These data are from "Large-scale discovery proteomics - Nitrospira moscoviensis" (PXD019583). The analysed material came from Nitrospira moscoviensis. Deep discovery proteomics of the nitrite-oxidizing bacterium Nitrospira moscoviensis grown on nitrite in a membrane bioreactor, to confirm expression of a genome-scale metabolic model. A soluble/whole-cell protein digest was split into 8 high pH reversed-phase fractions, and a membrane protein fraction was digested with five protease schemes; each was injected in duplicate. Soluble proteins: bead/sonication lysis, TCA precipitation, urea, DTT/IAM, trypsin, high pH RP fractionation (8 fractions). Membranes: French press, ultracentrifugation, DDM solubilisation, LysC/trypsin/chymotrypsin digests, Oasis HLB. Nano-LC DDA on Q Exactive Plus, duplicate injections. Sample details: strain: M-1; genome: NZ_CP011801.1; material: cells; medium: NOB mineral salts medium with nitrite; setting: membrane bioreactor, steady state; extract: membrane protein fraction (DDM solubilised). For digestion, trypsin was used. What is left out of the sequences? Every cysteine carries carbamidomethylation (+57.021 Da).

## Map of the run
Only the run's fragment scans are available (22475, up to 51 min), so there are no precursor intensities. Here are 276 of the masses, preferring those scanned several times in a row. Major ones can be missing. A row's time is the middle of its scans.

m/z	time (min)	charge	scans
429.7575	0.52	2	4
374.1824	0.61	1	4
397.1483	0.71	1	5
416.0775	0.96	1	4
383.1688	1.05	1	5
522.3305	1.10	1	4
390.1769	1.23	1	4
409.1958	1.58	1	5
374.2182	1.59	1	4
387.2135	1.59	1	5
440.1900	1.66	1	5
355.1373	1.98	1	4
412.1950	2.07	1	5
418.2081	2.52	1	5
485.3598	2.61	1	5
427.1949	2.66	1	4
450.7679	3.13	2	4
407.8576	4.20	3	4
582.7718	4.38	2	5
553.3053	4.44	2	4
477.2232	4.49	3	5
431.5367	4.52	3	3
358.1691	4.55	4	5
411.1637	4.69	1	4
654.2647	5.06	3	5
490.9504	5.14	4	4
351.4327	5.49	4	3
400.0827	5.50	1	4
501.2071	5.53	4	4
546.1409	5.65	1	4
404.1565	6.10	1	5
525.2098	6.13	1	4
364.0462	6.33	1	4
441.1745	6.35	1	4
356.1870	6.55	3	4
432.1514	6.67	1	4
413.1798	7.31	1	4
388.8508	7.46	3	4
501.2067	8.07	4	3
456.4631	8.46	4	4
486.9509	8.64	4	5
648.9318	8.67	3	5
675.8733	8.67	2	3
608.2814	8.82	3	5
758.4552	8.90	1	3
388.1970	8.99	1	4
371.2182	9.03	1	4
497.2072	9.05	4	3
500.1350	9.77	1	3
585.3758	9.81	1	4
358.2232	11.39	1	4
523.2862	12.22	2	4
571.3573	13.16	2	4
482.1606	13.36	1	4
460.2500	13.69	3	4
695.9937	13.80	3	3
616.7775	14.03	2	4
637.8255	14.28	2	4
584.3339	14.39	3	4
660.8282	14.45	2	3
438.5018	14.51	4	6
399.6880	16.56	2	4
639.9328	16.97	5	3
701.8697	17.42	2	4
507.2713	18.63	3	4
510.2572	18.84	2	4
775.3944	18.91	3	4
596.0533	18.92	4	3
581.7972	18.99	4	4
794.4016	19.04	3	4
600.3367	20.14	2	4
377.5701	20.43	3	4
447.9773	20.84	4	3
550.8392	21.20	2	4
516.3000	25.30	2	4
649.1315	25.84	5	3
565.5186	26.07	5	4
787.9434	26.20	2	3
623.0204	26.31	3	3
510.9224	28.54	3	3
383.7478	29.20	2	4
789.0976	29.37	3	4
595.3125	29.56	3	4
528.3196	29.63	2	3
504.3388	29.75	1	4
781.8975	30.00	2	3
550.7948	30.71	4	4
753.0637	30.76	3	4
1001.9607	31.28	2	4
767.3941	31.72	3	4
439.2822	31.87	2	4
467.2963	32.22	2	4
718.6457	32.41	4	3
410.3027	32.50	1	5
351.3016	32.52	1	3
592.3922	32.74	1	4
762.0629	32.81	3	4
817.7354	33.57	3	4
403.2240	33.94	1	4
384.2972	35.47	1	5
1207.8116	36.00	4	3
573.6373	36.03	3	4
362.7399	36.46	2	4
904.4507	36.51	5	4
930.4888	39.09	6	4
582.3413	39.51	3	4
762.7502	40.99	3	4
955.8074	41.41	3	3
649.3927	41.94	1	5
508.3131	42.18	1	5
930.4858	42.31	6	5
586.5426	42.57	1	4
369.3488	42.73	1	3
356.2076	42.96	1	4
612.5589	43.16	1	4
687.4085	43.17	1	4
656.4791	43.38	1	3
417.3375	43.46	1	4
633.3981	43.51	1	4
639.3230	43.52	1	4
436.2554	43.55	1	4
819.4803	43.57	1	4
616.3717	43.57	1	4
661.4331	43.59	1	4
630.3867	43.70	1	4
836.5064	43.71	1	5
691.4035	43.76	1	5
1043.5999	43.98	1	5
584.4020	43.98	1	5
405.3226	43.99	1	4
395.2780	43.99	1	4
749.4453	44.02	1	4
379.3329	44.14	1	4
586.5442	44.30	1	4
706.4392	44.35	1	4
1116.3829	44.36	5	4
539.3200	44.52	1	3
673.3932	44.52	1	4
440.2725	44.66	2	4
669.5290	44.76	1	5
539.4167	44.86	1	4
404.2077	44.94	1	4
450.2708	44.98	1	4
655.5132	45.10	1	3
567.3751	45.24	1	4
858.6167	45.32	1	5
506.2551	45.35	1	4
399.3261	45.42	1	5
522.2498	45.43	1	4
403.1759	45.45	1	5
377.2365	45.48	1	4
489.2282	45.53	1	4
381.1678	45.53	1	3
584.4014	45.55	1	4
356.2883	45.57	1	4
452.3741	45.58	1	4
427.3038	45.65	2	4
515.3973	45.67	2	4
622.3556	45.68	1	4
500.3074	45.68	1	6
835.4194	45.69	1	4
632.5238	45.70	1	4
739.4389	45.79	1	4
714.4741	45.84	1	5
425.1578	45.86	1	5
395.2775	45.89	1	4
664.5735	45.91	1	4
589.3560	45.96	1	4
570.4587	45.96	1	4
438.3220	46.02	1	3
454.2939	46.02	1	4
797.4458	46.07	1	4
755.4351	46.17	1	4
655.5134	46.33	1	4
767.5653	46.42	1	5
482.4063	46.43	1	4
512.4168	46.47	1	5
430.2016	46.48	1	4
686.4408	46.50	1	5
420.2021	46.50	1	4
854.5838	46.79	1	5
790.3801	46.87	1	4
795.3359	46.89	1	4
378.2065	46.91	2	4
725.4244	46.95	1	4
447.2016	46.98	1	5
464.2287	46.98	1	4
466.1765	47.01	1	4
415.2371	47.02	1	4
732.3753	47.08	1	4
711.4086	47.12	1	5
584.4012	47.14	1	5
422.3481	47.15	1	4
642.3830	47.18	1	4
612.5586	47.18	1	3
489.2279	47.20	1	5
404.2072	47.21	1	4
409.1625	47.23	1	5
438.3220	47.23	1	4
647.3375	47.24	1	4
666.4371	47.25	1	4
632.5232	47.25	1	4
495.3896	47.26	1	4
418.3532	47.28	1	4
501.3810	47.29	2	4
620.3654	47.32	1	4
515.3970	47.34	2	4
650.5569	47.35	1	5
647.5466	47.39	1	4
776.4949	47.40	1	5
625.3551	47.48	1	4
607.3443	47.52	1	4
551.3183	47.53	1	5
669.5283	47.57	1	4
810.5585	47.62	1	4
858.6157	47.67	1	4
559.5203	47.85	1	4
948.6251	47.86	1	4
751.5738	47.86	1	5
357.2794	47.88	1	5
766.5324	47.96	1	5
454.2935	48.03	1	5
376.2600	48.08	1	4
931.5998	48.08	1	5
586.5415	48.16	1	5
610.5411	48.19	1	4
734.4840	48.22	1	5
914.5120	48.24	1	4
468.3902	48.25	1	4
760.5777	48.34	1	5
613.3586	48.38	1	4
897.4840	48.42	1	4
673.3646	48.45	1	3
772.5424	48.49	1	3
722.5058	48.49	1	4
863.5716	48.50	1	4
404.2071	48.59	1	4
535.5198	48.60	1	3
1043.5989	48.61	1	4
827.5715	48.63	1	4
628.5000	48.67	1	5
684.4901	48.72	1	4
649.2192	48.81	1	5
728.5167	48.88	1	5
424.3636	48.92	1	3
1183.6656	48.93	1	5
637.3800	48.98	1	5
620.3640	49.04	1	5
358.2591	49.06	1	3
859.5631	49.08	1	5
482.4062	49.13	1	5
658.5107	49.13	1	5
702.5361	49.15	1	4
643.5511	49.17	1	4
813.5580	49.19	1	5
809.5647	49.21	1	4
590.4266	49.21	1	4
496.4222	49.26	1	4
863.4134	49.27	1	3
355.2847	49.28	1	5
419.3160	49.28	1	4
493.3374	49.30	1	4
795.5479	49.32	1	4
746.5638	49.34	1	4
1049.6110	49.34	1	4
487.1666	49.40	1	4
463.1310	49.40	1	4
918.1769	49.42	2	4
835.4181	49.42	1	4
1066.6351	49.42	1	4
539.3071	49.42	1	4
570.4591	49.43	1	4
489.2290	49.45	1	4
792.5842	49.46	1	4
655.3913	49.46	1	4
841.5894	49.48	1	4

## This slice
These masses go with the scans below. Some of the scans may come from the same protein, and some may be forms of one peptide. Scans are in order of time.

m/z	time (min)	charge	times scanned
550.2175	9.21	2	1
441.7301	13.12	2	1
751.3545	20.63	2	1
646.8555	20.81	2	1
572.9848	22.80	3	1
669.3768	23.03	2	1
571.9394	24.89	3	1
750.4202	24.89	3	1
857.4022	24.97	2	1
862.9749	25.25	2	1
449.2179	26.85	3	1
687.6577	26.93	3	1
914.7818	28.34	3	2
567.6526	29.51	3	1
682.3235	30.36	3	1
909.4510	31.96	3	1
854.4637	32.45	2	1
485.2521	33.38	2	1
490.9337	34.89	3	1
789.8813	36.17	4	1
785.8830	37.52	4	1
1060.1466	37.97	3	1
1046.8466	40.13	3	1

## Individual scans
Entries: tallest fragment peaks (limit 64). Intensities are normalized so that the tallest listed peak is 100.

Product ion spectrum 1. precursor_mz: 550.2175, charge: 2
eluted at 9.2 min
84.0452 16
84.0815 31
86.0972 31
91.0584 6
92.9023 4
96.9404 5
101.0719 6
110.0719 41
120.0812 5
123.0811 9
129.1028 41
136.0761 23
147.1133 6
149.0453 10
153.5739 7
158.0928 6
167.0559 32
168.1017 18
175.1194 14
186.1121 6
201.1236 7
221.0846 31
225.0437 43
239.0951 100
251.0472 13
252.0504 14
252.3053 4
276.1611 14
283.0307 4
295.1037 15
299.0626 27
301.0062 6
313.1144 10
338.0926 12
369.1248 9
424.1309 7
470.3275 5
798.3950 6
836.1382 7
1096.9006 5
Peptide: unidentified

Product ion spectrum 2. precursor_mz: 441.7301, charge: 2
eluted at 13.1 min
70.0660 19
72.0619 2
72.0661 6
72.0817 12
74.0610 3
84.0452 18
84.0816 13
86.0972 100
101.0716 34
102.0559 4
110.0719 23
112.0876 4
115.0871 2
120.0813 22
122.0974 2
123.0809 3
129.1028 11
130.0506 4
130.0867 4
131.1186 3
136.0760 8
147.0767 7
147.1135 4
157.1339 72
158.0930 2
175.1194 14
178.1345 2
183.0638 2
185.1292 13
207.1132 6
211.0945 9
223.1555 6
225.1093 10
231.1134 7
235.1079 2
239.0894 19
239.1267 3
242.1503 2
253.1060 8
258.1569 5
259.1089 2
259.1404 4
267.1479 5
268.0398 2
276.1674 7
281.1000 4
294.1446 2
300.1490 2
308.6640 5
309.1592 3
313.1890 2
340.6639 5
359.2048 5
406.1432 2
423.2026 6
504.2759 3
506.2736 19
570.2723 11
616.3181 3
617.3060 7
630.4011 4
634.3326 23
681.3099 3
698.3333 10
Peptide: ALQFM[+15.9949]TR
Match probability: 0.99
Assignments: imm L/I (86.0972) | a2 (157.1339) | imm Q (101.0716) | y5-CH4SO (634.3326) | imm F (120.0813) | y4-CH4SO (506.2736) | imm Q-NH3 (84.0452) | y1 (175.1194) | b2 (185.1292) | y4 (570.2723) | y5 (698.3333) | y2 (276.1674) | y3 (423.2026) | y5-H2O++ (340.6639) | y2-H2O (258.1569) | y3-CH4SO (359.2048) | imm R-NH3 (112.0876) | y2-NH3 (259.1404) | y5-NH3 (681.3099) | imm T (74.0610) | LQ internal (242.1503) | y1-NH3 (158.0930) | b3 (313.1890)

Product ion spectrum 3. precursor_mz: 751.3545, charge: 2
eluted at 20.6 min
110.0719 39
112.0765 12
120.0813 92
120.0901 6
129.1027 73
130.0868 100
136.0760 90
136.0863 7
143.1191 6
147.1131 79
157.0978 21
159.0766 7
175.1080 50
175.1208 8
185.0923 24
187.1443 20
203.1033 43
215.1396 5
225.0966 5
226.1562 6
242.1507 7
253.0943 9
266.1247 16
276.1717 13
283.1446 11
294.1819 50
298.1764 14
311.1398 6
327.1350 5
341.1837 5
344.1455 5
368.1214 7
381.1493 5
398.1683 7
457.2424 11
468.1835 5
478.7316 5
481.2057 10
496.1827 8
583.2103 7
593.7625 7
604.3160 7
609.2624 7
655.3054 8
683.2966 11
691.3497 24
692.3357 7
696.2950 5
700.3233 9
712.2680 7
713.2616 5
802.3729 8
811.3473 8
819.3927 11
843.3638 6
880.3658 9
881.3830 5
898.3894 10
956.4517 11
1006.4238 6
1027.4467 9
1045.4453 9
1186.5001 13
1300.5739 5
Peptide: TTIDDHQSFYFK
Match probability: 0.99
Assignments: y1-NH3 (130.0868) | imm F (120.0813) | imm Y (136.0760) | y1 (147.1131) | y1-H2O (129.1027) | y2 (294.1819) | a2 (175.1080) | b2 (203.1033) | imm H (110.0719) | b2-H2O (185.0923) | y5 (691.3497) | TI-CO internal (187.1443) | HQ internal (266.1247) | b3-H2O (298.1764) | y9 (1186.5001) | y2-H2O (276.1717) | y3 (457.2424) | y6 (819.3927) | b6 (683.2966) | y7 (956.4517) | FY-CO internal (283.1446) | b8 (898.3894) | IDDH internal (481.2057) | b9-H2O (1027.4467) | b8-H2O (880.3658) | DH internal (253.0943) | b9 (1045.4453) | y6-NH3 (802.3729) | a6 (655.3054) | b7 (811.3473) | SFY internal (398.1683) | y9++ (593.7625) | DDH internal (368.1214) | y4 (604.3160) | FY internal (311.1398) | DHQS internal (468.1835) | DH-CO internal (225.0966) | DHQ internal (381.1493) | TI internal (215.1396) | IDD internal (344.1455) | y7++ (478.7316)

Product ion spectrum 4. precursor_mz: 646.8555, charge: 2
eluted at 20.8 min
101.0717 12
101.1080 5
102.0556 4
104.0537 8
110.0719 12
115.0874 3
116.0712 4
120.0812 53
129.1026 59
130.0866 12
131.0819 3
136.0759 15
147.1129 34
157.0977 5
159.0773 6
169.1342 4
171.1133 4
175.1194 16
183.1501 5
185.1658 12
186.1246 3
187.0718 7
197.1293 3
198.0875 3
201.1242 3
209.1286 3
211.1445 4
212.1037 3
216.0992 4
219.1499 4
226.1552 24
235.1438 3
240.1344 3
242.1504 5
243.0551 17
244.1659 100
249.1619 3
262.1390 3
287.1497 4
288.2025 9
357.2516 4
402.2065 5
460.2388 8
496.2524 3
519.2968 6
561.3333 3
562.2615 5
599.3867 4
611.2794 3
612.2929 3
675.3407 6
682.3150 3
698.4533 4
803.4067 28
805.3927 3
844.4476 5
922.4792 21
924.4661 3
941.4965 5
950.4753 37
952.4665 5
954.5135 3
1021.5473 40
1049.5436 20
Peptide: FREELQFVPK
Match probability: 0.99
Assignments: y2 (244.1659) | y1-H2O (129.1026) | imm F (120.0812) | a8 (1021.5473) | b7 (950.4753) | y1 (147.1129) | b6 (803.4067) | y2-H2O (226.1552) | a7 (922.4792) | b8 (1049.5436) | y1-NH3 (130.0866) | imm Q (101.0717) | b5 (675.3407) | b4 (562.2615) | imm K (101.1080) | LQ internal (242.1504) | b6++ (402.2065) | imm E (102.0556) | b2-NH3 (287.1497) | VP-CO internal (169.1342) | VP internal (197.1293)

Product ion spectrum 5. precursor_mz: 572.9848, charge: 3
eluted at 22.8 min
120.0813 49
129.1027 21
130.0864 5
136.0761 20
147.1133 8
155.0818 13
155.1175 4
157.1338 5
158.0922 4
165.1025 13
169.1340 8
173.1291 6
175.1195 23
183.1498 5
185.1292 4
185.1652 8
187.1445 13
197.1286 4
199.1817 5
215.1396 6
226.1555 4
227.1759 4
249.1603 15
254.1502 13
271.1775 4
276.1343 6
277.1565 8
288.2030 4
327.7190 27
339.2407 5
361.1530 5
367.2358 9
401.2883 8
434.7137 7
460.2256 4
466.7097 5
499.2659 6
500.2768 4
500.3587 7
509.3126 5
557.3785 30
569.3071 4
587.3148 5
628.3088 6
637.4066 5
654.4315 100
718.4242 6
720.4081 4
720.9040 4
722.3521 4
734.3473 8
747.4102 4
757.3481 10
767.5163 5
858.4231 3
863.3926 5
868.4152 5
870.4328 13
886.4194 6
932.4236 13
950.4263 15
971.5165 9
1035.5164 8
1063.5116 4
Peptide: TLRESM[+15.9949]ESLPGVILR
Match probability: 0.99
Assignments: y6 (654.4315) | y5 (557.3785) | y6++ (327.7190) | y1 (175.1195) | b8 (950.4263) | b8-H2O (932.4236) | a2 (187.1445) | PGV internal (254.1502) | PG internal (155.0818) | LPGV internal (367.2358) | a9 (1035.5164) | y3 (401.2883) | b6 (734.3473) | y4 (500.3587) | b2 (215.1396) | b5 (587.3148) | b8-H2O++ (466.7097) | IL-CO internal (199.1817) | y7 (767.5163) | b7 (863.3926) | y6-NH3 (637.4066) | y2 (288.2030) | b2-H2O (197.1286) | b5-H2O (569.3071) | y2-NH3 (271.1775) | y1-NH3 (158.0922) | b9 (1063.5116) | IL internal (227.1759)

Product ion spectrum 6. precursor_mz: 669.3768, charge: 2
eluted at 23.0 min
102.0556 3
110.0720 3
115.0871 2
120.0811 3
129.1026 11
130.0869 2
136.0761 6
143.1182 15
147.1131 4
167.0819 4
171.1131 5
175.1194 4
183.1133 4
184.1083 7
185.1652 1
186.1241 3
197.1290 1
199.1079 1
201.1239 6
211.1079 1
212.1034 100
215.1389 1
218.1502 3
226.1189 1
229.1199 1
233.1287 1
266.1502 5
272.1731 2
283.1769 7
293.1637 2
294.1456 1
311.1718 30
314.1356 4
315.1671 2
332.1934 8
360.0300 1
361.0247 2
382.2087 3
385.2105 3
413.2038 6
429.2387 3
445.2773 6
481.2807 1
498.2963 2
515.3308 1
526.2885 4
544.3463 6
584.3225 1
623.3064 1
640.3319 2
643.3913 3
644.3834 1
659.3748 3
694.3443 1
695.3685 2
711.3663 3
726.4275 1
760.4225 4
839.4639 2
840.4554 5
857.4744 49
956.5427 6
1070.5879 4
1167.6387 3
Peptide: AVPNVPTDVLNAK
Match probability: 0.99
Assignments: y8 (857.4744) | VPN internal (311.1718) | a2 (143.1182) | y1-H2O (129.1026) | y3 (332.1934) | y4 (445.2773) | y2-NH3 (201.1239) | VPTD internal (413.2038) | y5 (544.3463) | y9 (956.5427) | b2 (171.1131) | y8-NH3 (840.4554) | PTD internal (314.1356) | y1 (147.1131) | PTDVL internal (526.2885) | y7 (760.4225) | y10 (1070.5879) | y8++ (429.2387) | b4 (382.2087) | y2 (218.1502) | y6 (659.3748) | y11 (1167.6387) | y1-NH3 (130.0869) | PTDVLN internal (640.3319) | y3-NH3 (315.1671) | y8-H2O (839.4639) | y11++ (584.3225) | b5 (481.2807)

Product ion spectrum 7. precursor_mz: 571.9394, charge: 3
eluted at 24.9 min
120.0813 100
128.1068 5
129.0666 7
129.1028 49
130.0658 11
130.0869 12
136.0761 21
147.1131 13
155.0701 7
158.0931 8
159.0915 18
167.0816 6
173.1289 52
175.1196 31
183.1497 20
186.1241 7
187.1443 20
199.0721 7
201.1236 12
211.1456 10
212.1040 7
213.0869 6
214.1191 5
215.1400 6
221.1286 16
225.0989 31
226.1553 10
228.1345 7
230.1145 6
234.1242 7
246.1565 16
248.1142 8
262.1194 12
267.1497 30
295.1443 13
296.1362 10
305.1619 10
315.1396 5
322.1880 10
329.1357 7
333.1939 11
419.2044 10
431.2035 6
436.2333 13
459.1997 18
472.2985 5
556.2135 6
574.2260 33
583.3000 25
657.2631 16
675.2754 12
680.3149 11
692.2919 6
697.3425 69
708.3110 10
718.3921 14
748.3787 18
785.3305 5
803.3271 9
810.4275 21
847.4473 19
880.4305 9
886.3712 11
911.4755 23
Peptide: HSAYDTQTLNFNFR
Match probability: 0.99
Assignments: imm F (120.0813) | y5 (697.3425) | b5 (574.2260) | b2 (225.0989) | y1 (175.1196) | y4 (583.3000) | y7 (911.4755) | imm Y (136.0761) | y6 (810.4275) | TL-CO internal (187.1443) | b4 (459.1997) | b6-H2O (657.2631) | y3 (436.2333) | NF internal (262.1194) | b6 (675.2754) | b8-H2O (886.3712) | y5-NH3 (680.3149) | b3 (296.1362) | y3-NH3 (419.2044) | y2-NH3 (305.1619) | y2 (322.1880) | b7 (803.3271) | y1-NH3 (158.0931) | b6-H2O++ (329.1357) | TQ-H2O internal (212.1040) | LN internal (228.1345) | NF-CO internal (234.1242) | TL internal (215.1400) | TQ internal (230.1145) | b5-H2O (556.2135) | a4 (431.2035) | b7-H2O (785.3305)

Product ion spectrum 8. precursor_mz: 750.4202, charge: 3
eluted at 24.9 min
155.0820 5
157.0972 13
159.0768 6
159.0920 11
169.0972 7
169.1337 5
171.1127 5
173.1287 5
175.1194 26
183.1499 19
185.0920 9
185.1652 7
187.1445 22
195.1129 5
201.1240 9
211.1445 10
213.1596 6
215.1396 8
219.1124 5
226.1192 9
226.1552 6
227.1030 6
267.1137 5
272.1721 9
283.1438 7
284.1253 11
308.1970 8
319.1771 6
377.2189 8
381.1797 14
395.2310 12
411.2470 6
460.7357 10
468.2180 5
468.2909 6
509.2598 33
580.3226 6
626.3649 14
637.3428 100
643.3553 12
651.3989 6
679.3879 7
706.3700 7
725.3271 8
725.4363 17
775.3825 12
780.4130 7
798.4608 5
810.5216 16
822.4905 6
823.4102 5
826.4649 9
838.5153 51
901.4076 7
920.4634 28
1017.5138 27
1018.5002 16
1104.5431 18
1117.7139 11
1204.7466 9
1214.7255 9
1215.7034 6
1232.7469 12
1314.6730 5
Peptide: LNRIEVLPPISPPADPEHVR
Match probability: 0.99
Assignments: y5 (637.3428) | b7 (838.5153) | y9++ (509.2598) | y8 (920.4634) | y9 (1017.5138) | y1 (175.1194) | LP-CO internal (183.1499) | y10 (1104.5431) | b6 (725.4363) | a7 (810.5216) | PPAD internal (381.1797) | b5 (626.3649) | SP-CO internal (157.0972) | b11 (1232.7469) | PPIS internal (395.2310) | PAD internal (284.1253) | y8++ (460.7357) | LP internal (211.1445) | SP internal (185.0920) | a11 (1204.7466) | b11-H2O (1214.7255) | IS internal (201.1240) | LPP internal (308.1970) | VL-CO internal (185.1652) | y13++ (706.3700) | PA internal (169.0972) | PE internal (227.1030) | VL internal (213.1596) | y3 (411.2470) | b11-NH3 (1215.7034) | b8++ (468.2909) | y5++ (319.1771) | PP internal (195.1129) | y7 (823.4102) | y12 (1314.6730) | IS-CO internal (173.1287)

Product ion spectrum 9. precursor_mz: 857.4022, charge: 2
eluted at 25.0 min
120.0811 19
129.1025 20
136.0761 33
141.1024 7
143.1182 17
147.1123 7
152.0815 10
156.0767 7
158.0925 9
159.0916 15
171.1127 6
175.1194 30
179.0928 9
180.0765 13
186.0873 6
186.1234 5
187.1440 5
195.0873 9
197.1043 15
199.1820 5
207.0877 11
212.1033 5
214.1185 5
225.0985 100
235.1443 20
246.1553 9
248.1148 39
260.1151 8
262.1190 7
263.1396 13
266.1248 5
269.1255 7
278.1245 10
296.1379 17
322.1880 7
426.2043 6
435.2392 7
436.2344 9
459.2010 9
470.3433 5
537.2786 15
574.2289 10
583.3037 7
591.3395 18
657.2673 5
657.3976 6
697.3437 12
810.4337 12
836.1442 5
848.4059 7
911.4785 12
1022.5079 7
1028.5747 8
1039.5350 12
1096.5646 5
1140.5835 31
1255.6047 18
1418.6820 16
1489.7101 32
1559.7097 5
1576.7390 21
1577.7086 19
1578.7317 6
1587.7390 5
Same neutral mass as scan 7, at another charge and at about the same time. The peaks in common include that scan's b5, y1, y2, y3, y4, y5, y6 and y7.
Peptide: HSAYDTQTLNFNFR
Match probability: 0.99
Assignments: b2 (225.0985) | imm Y (136.0761) | y12 (1489.7101) | y9 (1140.5835) | y1 (175.1194) | y13 (1576.7390) | imm F (120.0811) | y10 (1255.6047) | b3 (296.1379) | y11 (1418.6820) | a2 (197.1043) | y8 (1039.5350) | y5 (697.3437) | y6 (810.4337) | y7 (911.4785) | b2-H2O (207.0877) | b3-H2O (278.1245) | b5 (574.2289) | b4 (459.2010) | y3 (436.2344) | y1-NH3 (158.0925) | NF internal (262.1190) | y4 (583.3037) | y8-NH3 (1022.5079) | parent-H2O++ (848.4059) | y2 (322.1880) | b6-H2O (657.2673) | y13-NH3 (1559.7097)

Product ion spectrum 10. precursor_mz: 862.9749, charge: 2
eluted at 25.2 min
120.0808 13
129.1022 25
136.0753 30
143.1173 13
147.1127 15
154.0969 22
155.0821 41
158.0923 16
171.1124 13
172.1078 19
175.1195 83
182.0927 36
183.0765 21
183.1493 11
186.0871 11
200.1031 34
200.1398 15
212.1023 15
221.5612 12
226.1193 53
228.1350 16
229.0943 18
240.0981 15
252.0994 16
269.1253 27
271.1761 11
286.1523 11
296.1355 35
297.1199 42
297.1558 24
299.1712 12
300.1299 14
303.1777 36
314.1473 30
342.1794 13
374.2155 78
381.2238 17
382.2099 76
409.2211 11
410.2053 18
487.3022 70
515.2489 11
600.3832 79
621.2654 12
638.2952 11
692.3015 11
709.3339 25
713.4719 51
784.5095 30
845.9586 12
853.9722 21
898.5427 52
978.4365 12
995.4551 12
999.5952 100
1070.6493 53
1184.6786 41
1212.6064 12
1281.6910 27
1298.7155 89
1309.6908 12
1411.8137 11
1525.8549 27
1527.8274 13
Peptide: QAGGINNATNAILLAQR
Match probability: 0.99
Assignments: y9 (999.5952) | y12 (1298.7155) | y1 (175.1195) | y5 (600.3832) | y3 (374.2155) | y4 (487.3022) | y10 (1070.6493) | y8 (898.5427) | y6 (713.4719) | b4-NH3 (297.1199) | y11 (1184.6786) | y2 (303.1777) | b2-H2O (182.0927) | b4-H2O (296.1355) | b2 (200.1031) | b4 (314.1473) | y7 (784.5095) | y15 (1525.8549) | y12-NH3 (1281.6910) | b8-NH3 (709.3339) | b2-NH3 (183.0765) | parent-H2O++ (853.9722) | a2 (172.1078) | NN internal (229.0943) | b5-NH3 (410.2053) | IN internal (228.1350) | y1-NH3 (158.0923) | IN-CO internal (200.1398) | b3-NH3 (240.0981) | NNA internal (300.1299) | GI internal (171.1124) | GI-CO internal (143.1173) | INN internal (342.1794) | NAI internal (299.1712) | b11-NH3 (995.4551) | NA internal (186.0871) | b7-NH3 (638.2952) | y2-NH3 (286.1523) | y13 (1411.8137) | b5-H2O (409.2211)

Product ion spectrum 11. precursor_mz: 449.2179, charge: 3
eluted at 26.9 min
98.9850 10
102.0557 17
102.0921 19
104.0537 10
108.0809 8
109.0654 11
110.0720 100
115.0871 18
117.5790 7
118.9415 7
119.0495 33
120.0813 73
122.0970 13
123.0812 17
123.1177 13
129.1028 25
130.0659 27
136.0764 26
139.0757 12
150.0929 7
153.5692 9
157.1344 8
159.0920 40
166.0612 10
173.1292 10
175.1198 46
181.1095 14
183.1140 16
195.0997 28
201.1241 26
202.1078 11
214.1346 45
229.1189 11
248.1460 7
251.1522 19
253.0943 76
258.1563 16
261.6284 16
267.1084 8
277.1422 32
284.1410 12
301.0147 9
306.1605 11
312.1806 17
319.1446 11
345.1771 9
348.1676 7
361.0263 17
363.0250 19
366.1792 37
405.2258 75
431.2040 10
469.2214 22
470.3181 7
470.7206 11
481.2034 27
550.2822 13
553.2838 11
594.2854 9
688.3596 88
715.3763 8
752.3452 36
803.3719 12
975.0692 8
Peptide: LDIHDPWFM[+15.9949]R
Match probability: 0.90
Assignments: imm H (110.0720) | y5-CH4SO (688.3596) | y3-CH4SO (405.2258) | imm F (120.0813) | y1 (175.1198) | imm W (159.0920) | DIH internal (366.1792) | y5 (752.3452) | DIHD internal (481.2034) | a2 (201.1241) | y3 (469.2214) | y2-CH4SO (258.1563) | b2 (229.1189) | PWF internal (431.2040) | imm M (104.0537) | b5 (594.2854)

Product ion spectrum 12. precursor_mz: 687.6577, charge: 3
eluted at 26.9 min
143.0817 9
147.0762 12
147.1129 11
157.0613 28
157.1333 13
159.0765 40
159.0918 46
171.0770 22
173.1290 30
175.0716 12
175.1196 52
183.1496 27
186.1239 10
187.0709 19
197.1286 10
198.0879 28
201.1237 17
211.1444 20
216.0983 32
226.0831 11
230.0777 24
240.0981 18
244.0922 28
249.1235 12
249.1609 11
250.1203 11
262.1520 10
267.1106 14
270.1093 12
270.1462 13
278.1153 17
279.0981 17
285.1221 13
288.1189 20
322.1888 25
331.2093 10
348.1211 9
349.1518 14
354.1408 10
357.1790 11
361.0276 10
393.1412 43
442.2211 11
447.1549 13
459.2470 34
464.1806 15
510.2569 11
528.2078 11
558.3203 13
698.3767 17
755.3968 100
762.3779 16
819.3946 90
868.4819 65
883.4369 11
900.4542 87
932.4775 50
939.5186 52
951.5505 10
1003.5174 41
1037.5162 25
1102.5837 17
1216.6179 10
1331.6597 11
Peptide: GASSSLYDNYALGGM[+15.9949]VHFR
Match probability: 0.99
Assignments: y7-CH4SO (755.3968) | y7 (819.3946) | y8-CH4SO (868.4819) | y9-CH4SO (939.5186) | y1 (175.1196) | y8 (932.4775) | YDN internal (393.1412) | y9 (1003.5174) | y3 (459.2470) | b3 (216.0983) | b3-H2O (198.0879) | y2 (322.1888) | y6-CH4SO (698.3767) | y10-CH4SO (1102.5837) | y6 (762.3779) | DNYA internal (464.1806) | NYA internal (349.1518) | y4 (558.3203) | b4-H2O (285.1221) | y3-NH3 (442.2211) | y12-CH4SO (1331.6597) | y11-CH4SO (1216.6179)
Probably mixed in: TGEFEWYIHPNTQEGVR, 3+, precursor 688.33. Ions: b2 (159.0765) | b3 (288.1189) | y3 (331.2093) | y8 (900.4542) | y9 (1037.5162)

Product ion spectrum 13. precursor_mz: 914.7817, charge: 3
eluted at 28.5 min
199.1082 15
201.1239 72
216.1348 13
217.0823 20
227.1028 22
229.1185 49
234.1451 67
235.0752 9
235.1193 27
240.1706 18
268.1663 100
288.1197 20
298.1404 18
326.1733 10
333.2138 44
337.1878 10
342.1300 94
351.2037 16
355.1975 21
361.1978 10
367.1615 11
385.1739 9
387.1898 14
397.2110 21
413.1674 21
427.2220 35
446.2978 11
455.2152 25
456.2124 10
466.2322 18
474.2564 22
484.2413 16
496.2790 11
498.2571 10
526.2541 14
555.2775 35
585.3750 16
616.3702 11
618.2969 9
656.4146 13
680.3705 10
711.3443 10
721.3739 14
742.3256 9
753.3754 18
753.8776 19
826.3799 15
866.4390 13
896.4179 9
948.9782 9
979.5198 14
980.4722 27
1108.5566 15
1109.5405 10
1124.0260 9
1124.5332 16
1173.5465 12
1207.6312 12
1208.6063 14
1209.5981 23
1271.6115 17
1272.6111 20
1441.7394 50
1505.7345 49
Peptide: VEPAVSEAPEDIPHYELADM[+15.9949]SIVSK
Match probability: 0.99
Assignments: PAV internal (268.1663) | PED internal (342.1300) | a2 (201.1239) | y2 (234.1451) | y13-CH4SO (1441.7394) | b2 (229.1185) | y13 (1505.7345) | y3 (333.2138) | PAVSEA internal (555.2775) | y17++ (980.4722) | PEDI internal (455.2152) | APED internal (413.1674) | PAVS internal (355.1975) | b4 (397.2110) | y11 iso1 (1272.6111) | SEA internal (288.1197) | y13++ iso1 (753.8776) | EPA internal (298.1404) | y13++ (753.3754) | y11 (1271.6115) | y20++ iso1 (1124.5332) | PAVSE internal (484.2413) | y10 (1108.5566) | AVSE internal (387.1898) | y13-CH4SO++ (721.3739) | y9 (979.5198) | y2-H2O (216.1348) | y8 (866.4390) | y21++ (1173.5465) | b5 (496.2790) | y4 (446.2978) | y6-CH4SO (616.3702) | b3 (326.1733) | PHYELA internal (711.3443) | y6 (680.3705) | SEAP internal (385.1739) | y20++ (1124.0260)

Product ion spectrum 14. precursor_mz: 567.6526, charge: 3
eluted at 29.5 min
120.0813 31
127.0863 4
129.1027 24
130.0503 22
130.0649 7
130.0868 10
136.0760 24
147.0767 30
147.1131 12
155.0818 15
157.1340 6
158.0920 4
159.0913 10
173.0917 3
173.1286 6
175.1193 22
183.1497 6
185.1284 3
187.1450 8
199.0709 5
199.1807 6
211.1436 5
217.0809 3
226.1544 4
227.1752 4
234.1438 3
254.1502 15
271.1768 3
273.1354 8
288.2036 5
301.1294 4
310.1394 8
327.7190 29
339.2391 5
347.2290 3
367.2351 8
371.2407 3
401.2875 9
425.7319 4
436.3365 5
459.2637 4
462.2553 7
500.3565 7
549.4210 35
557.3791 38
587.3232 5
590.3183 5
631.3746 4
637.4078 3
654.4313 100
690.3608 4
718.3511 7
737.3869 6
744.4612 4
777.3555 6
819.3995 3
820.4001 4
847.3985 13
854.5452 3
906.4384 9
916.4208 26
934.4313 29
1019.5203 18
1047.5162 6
Compared with scan 5, the neutral mass is about 16.00 Da lighter. The peaks in common include that scan's y1, y2, y3, y4, y5, y6 and y6++. Shifted by that mass: that scan's b6 to 718.3511, b7 to 847.3985, b8 to 934.4313, b9 to 1047.5162.
Peptide: TLRESMESLPGVILR
Match probability: 0.99
Assignments: y6 (654.4313) | y5 (557.3791) | y6++ (327.7190) | b8 (934.4313) | b8-H2O (916.4208) | y1 (175.1193) | a9 (1019.5203) | PGV internal (254.1502) | PG internal (155.0818) | b7 (847.3985) | y3 (401.2875) | a8 (906.4384) | a2 (187.1450) | LPGV internal (367.2351) | y4 (500.3565) | b6 (718.3511) | b9 (1047.5162) | IL-CO internal (199.1807) | LP-CO internal (183.1497) | y2 (288.2036) | ES-H2O internal (199.0709) | LP internal (211.1436) | PG-CO internal (127.0863) | a6 (690.3608) | IL internal (227.1752) | y1-NH3 (158.0920) | y8 (854.5452) | y2-NH3 (271.1768) | a7 (819.3995) | b3 (371.2407) | y6-NH3 (637.4078) | ES internal (217.0809)

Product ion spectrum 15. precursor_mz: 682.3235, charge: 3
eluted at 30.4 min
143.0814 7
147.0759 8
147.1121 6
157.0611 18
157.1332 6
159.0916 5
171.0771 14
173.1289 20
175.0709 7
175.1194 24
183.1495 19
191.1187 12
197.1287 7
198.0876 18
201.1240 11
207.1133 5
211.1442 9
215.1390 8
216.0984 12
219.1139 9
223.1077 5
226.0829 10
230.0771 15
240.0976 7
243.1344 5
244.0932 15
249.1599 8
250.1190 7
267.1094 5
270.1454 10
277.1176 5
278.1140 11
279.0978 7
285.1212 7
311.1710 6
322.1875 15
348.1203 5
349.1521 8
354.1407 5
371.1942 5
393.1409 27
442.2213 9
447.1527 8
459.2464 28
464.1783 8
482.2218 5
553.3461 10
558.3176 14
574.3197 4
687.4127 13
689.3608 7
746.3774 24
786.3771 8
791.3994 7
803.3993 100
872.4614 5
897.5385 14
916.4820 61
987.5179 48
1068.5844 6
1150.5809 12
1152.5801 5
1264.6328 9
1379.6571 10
Against scan 12, the neutral mass is about 16.00 Da lighter. The peaks in common include scan 12's b3, y1, y2, y3 and y4. Shifted by that mass: scan 12's y6 to 746.3774, y7 to 803.3993, y8 to 916.4820, y9 to 987.5179.
Peptide: GASSSLYDNYALGGMVHFR
Match probability: 0.99
Assignments: y7 (803.3993) | y8 (916.4820) | y9 (987.5179) | y3 (459.2464) | YDN internal (393.1409) | y1 (175.1194) | y6 (746.3774) | SL-CO internal (173.1289) | SS-H2O internal (157.0611) | b3-H2O (198.0876) | DN internal (230.0771) | y2 (322.1875) | y4 (558.3176) | y10 (1150.5809) | b3 (216.0984) | SL internal (201.1240) | NY internal (278.1140) | y12 (1379.6571) | y3-NH3 (442.2213) | y11 (1264.6328) | NYA internal (349.1521) | y7-NH3 (786.3771) | DNYA internal (464.1783) | SS-CO internal (147.0759) | YD internal (279.0978) | NY-CO internal (250.1190) | b4-H2O (285.1212) | y5 (689.3608) | SS internal (175.0709)

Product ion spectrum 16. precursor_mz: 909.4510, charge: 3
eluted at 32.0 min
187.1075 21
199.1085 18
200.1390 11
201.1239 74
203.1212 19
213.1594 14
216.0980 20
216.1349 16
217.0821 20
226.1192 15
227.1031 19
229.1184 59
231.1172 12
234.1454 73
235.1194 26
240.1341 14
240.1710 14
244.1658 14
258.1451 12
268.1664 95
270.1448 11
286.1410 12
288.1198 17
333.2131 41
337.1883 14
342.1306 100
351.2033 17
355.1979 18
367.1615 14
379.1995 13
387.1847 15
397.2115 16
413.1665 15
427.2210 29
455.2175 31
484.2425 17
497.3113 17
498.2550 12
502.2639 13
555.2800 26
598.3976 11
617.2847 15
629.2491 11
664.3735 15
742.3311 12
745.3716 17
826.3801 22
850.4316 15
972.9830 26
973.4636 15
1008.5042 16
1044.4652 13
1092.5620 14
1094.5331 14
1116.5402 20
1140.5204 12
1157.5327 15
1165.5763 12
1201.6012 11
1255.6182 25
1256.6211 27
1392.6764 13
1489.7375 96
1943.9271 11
Against scan 13, this peptide measures about 15.99 Da lighter. The peaks in common include that scan's b2, b4, y2 and y3. Moved by the same mass: that scan's y6 to 664.3735, y8 to 850.4316, y10 to 1092.5620, y11 to 1255.6182, y13 to 1489.7375.
Peptide: VEPAVSEAPEDIPHYELADMSIVSK
Match probability: 0.90
Assignments: PED internal (342.1306) | y13 (1489.7375) | PAV internal (268.1664) | a2 (201.1239) | y2 (234.1454) | b2 (229.1184) | y3 (333.2131) | PEDI internal (455.2175) | y11 iso1 (1256.6211) | PAVSEA internal (555.2800) | y11 (1255.6182) | PAVS internal (355.1979) | SEA internal (288.1198) | y13++ (745.3716) | PAVSE internal (484.2425) | y2-H2O (216.1349) | b4 (397.2115) | AVSE internal (387.1847) | y6 (664.3735) | APED internal (413.1665) | y8 (850.4316) | AVS-H2O internal (240.1341) | y10 (1092.5620) | y12 (1392.6764) | b4-H2O (379.1995) | y21++ (1165.5763) | AVS internal (258.1451) | y17 (1943.9271)

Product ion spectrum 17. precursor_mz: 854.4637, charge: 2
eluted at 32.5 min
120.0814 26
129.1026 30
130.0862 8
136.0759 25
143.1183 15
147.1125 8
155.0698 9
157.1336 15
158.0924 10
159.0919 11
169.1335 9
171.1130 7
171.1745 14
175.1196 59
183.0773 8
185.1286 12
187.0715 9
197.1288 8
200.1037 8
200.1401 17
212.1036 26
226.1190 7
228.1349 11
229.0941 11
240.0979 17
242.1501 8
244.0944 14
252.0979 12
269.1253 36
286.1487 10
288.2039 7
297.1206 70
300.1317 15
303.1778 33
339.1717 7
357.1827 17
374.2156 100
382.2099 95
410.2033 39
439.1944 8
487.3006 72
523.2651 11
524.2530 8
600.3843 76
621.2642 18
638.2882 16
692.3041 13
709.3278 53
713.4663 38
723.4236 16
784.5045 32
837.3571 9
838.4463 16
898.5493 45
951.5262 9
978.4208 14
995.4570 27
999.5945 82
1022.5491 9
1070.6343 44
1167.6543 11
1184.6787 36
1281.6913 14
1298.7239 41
Against scan 10, this peptide measures about 17.02 Da lighter. The peaks in common include scan 10's y5, y6, y7, y8, y9, y10, y11 and y12. Shifted by that mass: that scan's b2 to 183.0773, b4 to 297.1206.
Peptide: [-17.0265]-QAGGINNATNAILLAQR
Match probability: 0.99
Assignments: y3 (374.2156) | a5 (382.2099) | y9 (999.5945) | y5 (600.3843) | y4 (487.3006) | b4 (297.1206) | y1 (175.1196) | b8 (709.3278) | y8 (898.5493) | y10 (1070.6343) | y12 (1298.7239) | b5 (410.2033) | y6 (713.4663) | a4 (269.1253) | y11 (1184.6787) | y2 (303.1778) | y7 (784.5045) | b11 (995.4570) | a3 (212.1036) | b7-NH3 (621.2642) | IN-CO internal (200.1401) | b3 (240.0979) | b7 (638.2882) | NNA internal (300.1317) | AI-CO internal (157.1336) | GI-CO internal (143.1183) | y12-NH3 (1281.6913) | b11-NH3 (978.4208) | b8-NH3 (692.3041) | AI internal (185.1286) | NN internal (229.0941) | y11-NH3 (1167.6543) | IN internal (228.1349) | y1-NH3 (158.0924) | y2-NH3 (286.1487) | b6 (524.2530) | AQ internal (200.1037) | b2 (183.0773) | GI internal (171.1130)

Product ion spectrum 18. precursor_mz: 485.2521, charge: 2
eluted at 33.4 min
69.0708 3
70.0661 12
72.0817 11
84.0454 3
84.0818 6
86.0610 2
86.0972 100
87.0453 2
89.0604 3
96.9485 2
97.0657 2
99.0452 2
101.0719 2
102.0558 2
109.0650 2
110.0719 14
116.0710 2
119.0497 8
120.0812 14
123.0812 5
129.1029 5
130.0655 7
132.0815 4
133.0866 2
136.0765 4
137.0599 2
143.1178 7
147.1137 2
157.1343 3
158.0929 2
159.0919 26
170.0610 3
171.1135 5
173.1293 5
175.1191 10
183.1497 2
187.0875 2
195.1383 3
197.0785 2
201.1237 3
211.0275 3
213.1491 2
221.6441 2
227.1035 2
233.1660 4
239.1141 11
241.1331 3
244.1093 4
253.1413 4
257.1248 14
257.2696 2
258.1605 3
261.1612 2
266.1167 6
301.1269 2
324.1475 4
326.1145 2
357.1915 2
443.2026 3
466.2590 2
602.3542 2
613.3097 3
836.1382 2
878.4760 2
Peptide: IGWGLWHT
Match probability: 0.85
Assignments: imm L/I (86.0972) | imm W (159.0919) | y2 (257.1248) | imm H (110.0719) | y2-H2O (239.1141) | a2 (143.1178) | b2 (171.1135) | GW internal (244.1093) | WH internal (324.1475) | y3 (443.2026) | y5 (613.3097) | b3 (357.1915) | y1-H2O (102.0558)

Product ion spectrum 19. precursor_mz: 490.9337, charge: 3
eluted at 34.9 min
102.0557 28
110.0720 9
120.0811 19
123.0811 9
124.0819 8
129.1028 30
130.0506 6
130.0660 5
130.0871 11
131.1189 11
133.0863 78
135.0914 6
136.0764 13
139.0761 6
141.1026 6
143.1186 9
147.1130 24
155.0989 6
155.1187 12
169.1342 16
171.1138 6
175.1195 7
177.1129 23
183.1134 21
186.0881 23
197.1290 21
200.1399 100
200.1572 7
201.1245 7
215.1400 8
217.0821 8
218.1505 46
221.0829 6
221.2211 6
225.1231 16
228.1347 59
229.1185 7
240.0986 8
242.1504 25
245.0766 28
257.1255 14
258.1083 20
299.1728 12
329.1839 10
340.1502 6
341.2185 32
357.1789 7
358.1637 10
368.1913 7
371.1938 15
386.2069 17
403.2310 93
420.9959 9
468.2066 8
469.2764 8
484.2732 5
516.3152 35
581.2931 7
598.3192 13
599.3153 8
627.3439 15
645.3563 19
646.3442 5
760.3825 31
Peptide: NILQELDEIGQAK
Match probability: 0.99
Assignments: a2 (200.1399) | y4 (403.2310) | b2 (228.1347) | y2 (218.1505) | y5 (516.3152) | b3 (341.2185) | y7 (760.3825) | y1-H2O (129.1028) | DE internal (245.0766) | imm E (102.0557) | LQ internal (242.1504) | y1 (147.1130) | GQ internal (186.0881) | QE internal (258.1083) | y6 (645.3563) | y4-NH3 (386.2069) | LQE internal (371.1938) | y6-H2O (627.3439) | GQA internal (257.1255) | b5 (598.3192) | IGQ internal (299.1728) | y1-NH3 (130.0871) | y3-NH3 (329.1839) | ELD internal (358.1637) | IG-CO internal (143.1186) | QE-H2O internal (240.0986) | DE-CO internal (217.0821) | b4 (469.2764) | b5-NH3 (581.2931) | LD internal (229.1185) | y2-NH3 (201.1245) | IG internal (171.1138) | ELD-H2O internal (340.1502) | ILQE internal (484.2732)

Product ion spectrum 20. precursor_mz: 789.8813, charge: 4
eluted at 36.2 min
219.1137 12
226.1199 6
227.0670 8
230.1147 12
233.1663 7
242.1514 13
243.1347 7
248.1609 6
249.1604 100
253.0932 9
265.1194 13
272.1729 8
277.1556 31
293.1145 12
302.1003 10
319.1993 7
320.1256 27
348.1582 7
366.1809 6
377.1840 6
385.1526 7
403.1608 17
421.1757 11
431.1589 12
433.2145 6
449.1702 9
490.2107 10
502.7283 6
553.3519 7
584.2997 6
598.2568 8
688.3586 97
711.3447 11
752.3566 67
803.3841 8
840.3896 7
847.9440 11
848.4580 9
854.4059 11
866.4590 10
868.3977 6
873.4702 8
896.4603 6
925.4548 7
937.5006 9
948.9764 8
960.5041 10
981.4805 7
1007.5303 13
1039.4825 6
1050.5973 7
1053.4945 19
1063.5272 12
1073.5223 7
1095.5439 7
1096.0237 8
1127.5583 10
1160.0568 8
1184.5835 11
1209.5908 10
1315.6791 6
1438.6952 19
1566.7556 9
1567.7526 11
Peptide: LYEDGFIQTQSDGLSRLDIHDPWFM[+15.9949]R as its M+1 isotope
Match probability: 0.50
Not ruled out: LYEDGFIQTQ[+0.9840]SDGLSRLDIHDPWFM[+15.9949]R (prob. 0.05)
The 1 Da shift has two readings: isotope or deamidation.
Assignments for the first candidate: a2 (249.1604) | y5-CH4SO (688.3586) | y5 (752.3566) | b2 (277.1556) | DGF internal (320.1256) | y18-CH4SO++ (1063.5272) | b14 (1567.7526) | EDG internal (302.1003) | EDGF internal (449.1702) | y18++ (1095.5439) | DIH internal (366.1809) | DGFI internal (433.2145) | y7++ (502.7283)

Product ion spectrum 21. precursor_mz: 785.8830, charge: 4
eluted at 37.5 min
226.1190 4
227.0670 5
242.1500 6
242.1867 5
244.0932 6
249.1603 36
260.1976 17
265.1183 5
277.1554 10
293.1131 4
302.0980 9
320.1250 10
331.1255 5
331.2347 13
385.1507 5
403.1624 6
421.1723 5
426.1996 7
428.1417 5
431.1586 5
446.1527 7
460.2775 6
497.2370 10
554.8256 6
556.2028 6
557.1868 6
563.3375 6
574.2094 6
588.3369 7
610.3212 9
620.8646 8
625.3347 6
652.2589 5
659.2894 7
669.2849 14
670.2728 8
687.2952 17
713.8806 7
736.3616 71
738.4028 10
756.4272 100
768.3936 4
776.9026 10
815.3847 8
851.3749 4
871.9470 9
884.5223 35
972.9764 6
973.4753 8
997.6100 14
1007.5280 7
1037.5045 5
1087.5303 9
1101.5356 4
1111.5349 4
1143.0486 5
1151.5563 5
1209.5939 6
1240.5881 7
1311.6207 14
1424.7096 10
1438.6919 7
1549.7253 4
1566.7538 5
Peptide: LYEDGFIQTQSDGLSRLDIHDPWFMR as its M+1 isotope
Match probability: 0.90
Assignments: y5 (736.3616) | a2 (249.1603) | b2 (277.1554) | DGF internal (320.1250) | y14++ (871.9470) | y18++ (1087.5303) | EDG internal (302.0980) | y16++ iso1 (973.4753) | y6++ (426.1996) | y16++ (972.9764) | y19++ (1151.5563) | QSD internal (331.1255) | y19-NH3++ (1143.0486) | y8 (1101.5356) | b14-H2O (1549.7253)

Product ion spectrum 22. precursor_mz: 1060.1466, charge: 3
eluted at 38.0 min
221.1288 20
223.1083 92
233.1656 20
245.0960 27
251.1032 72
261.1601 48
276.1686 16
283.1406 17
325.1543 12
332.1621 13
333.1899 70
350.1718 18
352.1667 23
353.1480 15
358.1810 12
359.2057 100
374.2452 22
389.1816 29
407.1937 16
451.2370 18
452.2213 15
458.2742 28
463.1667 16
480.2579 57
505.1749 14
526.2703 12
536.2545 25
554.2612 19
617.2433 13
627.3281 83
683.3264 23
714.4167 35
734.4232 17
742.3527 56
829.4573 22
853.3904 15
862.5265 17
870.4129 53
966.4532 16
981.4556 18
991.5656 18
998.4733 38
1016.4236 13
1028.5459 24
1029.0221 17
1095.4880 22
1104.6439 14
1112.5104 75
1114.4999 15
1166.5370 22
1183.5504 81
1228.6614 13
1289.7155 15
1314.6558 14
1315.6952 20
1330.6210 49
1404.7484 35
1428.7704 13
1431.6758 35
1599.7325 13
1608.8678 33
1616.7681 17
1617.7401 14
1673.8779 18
Peptide: SYVGFFVNNM[+15.9949]EQEGQTFANQQDFFGTR as its M+1 isotope
Match probability: 0.90
Assignments: a2 (223.1083) | y5 (627.3281) | y10 (1183.5504) | y9 (1112.5104) | b2 (251.1032) | y3 (333.1899) | y4 (480.2579) | y6 (742.3527) | y7 (870.4129) | y11 (1330.6210) | y8 (998.4733) | y12 (1431.6758) | b4-H2O (389.1816) | b5-H2O (536.2545) | GFF internal (352.1667) | b6-H2O (683.3264) | y10-NH3 (1166.5370) | y9-NH3 (1095.4880) | b5 (554.2612) | VGFF internal (451.2370) | b3 (350.1718) | y8-NH3 (981.4556) | y2 (276.1686) | b4 (407.1937) | y7-NH3 (853.3904) | NNM[+15.9949]E internal (505.1749) | y14-NH3 (1599.7325) | b3-H2O (332.1621) | a5 (526.2703)

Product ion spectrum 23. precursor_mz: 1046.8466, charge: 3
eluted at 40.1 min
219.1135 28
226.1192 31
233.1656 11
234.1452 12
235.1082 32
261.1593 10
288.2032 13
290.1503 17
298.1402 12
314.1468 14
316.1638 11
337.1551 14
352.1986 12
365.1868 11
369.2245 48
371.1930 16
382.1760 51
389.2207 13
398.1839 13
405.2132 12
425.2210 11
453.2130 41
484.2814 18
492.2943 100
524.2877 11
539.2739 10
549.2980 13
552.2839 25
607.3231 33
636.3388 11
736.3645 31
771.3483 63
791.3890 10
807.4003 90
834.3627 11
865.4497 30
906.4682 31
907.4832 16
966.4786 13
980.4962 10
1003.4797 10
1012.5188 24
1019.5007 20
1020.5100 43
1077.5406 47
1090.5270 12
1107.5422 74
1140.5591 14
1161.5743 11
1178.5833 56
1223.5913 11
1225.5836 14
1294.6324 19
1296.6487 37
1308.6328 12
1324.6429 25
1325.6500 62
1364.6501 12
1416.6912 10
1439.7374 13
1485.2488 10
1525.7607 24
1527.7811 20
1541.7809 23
Peptide: YAFAVGQQFQNMDISLFASNVAEDGFIR
Match probability: 0.90
Assignments: y4 (492.2943) | y7 (807.4003) | y10 (1107.5422) | y12 (1325.6500) | y11 (1178.5833) | b3 (382.1760) | y9 (1020.5100) | b4 (453.2130) | y5 (607.3231) | b2 (235.1082) | y6 (736.3645) | y8 (906.4682) | AF internal (219.1135) | b5 (552.2839) | y14 (1525.7607) | AFA internal (290.1503) | GQQ internal (314.1468) | b10 (1140.5591) | AFAV internal (389.2207) | y2 (288.2032) | y12-NH3 (1308.6328) | y10-NH3 (1090.5270) | a4 (425.2210) | LF-CO internal (233.1656) | a5 (524.2877) | LF internal (261.1593) | y9-NH3 (1003.4797)

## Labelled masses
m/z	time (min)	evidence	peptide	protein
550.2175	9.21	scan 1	unlabelled	-
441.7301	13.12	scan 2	ALQFM[+15.9949]TR	folE
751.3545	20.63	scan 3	TTIDDHQSFYFK	Putative TonB-dependent receptor (A0A0K2G7T3)
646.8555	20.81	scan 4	FREELQFVPK	Putative TonB-dependent receptor (A0A0K2G7T3)
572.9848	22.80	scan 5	TLRESM[+15.9949]ESLPGVILR	Putative TonB-dependent receptor (A0A0K2G7T3)
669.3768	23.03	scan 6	AVPNVPTDVLNAK	Putative TonB-dependent receptor (A0A0K2G7T3)
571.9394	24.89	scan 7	HSAYDTQTLNFNFR	Putative TonB-dependent receptor (A0A0K2G7T3)
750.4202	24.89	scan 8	LNRIEVLPPISPPADPEHVR	folE
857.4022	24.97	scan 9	HSAYDTQTLNFNFR	Putative TonB-dependent receptor (A0A0K2G7T3)
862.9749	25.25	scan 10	QAGGINNATNAILLAQR	Putative TonB-dependent receptor (A0A0K2G7T3)
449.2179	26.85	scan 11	LDIHDPWFM[+15.9949]R	Putative TonB-dependent receptor (A0A0K2G7T3)
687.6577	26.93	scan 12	GASSSLYDNYALGGM[+15.9949]VHFR	Putative TonB-dependent receptor (A0A0K2G7T3)
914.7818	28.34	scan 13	VEPAVSEAPEDIPHYELADM[+15.9949]SIVSK	Putative TonB-dependent receptor (A0A0K2G7T3)
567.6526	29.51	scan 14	TLRESMESLPGVILR	Putative TonB-dependent receptor (A0A0K2G7T3)
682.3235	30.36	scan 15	GASSSLYDNYALGGMVHFR	Putative TonB-dependent receptor (A0A0K2G7T3)
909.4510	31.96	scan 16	VEPAVSEAPEDIPHYELADMSIVSK	Putative TonB-dependent receptor (A0A0K2G7T3)
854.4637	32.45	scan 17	[-17.0265]-QAGGINNATNAILLAQR	Putative TonB-dependent receptor (A0A0K2G7T3)
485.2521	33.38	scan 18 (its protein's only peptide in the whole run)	IGWGLWHT	Transmembrane protein (A0A0K2G9G3) (rests on one peptide)
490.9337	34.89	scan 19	NILQELDEIGQAK	Putative TonB-dependent receptor (A0A0K2G7T3)
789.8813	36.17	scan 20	LYEDGFIQTQSDGLSRLDIHDPWFM[+15.9949]R as its M+1 isotope (uncertain)	Putative TonB-dependent receptor (A0A0K2G7T3), if the peptide is right
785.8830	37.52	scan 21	LYEDGFIQTQSDGLSRLDIHDPWFMR as its M+1 isotope	Putative TonB-dependent receptor (A0A0K2G7T3)
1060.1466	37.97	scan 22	SYVGFFVNNM[+15.9949]EQEGQTFANQQDFFGTR as its M+1 isotope	Putative TonB-dependent receptor (A0A0K2G7T3)
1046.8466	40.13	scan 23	YAFAVGQQFQNMDISLFASNVAEDGFIR	Putative TonB-dependent receptor (A0A0K2G7T3)

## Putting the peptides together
- Scans 2 and 8: 2 peptides of GTP cyclohydrolase 1 (folE, A0A0K2GHX1). These scans cover residues 12-31 and 60-66 of its 216 residues.
- Scans 3, 4, 5, 6, 7, 9, 10, 11, 12, 13, 14, 15, 16, 17, 19, 21, 22 and 23: 13 peptides of Putative TonB-dependent receptor (NITMOv2_0554, A0A0K2G7T3). These scans cover residues 76-88, 105-129, 155-169, 197-222, 229-247, 271-324, 349-365, 432-458, 476-485 and 677-689 of its 796 residues. Scan 20 may belong here too.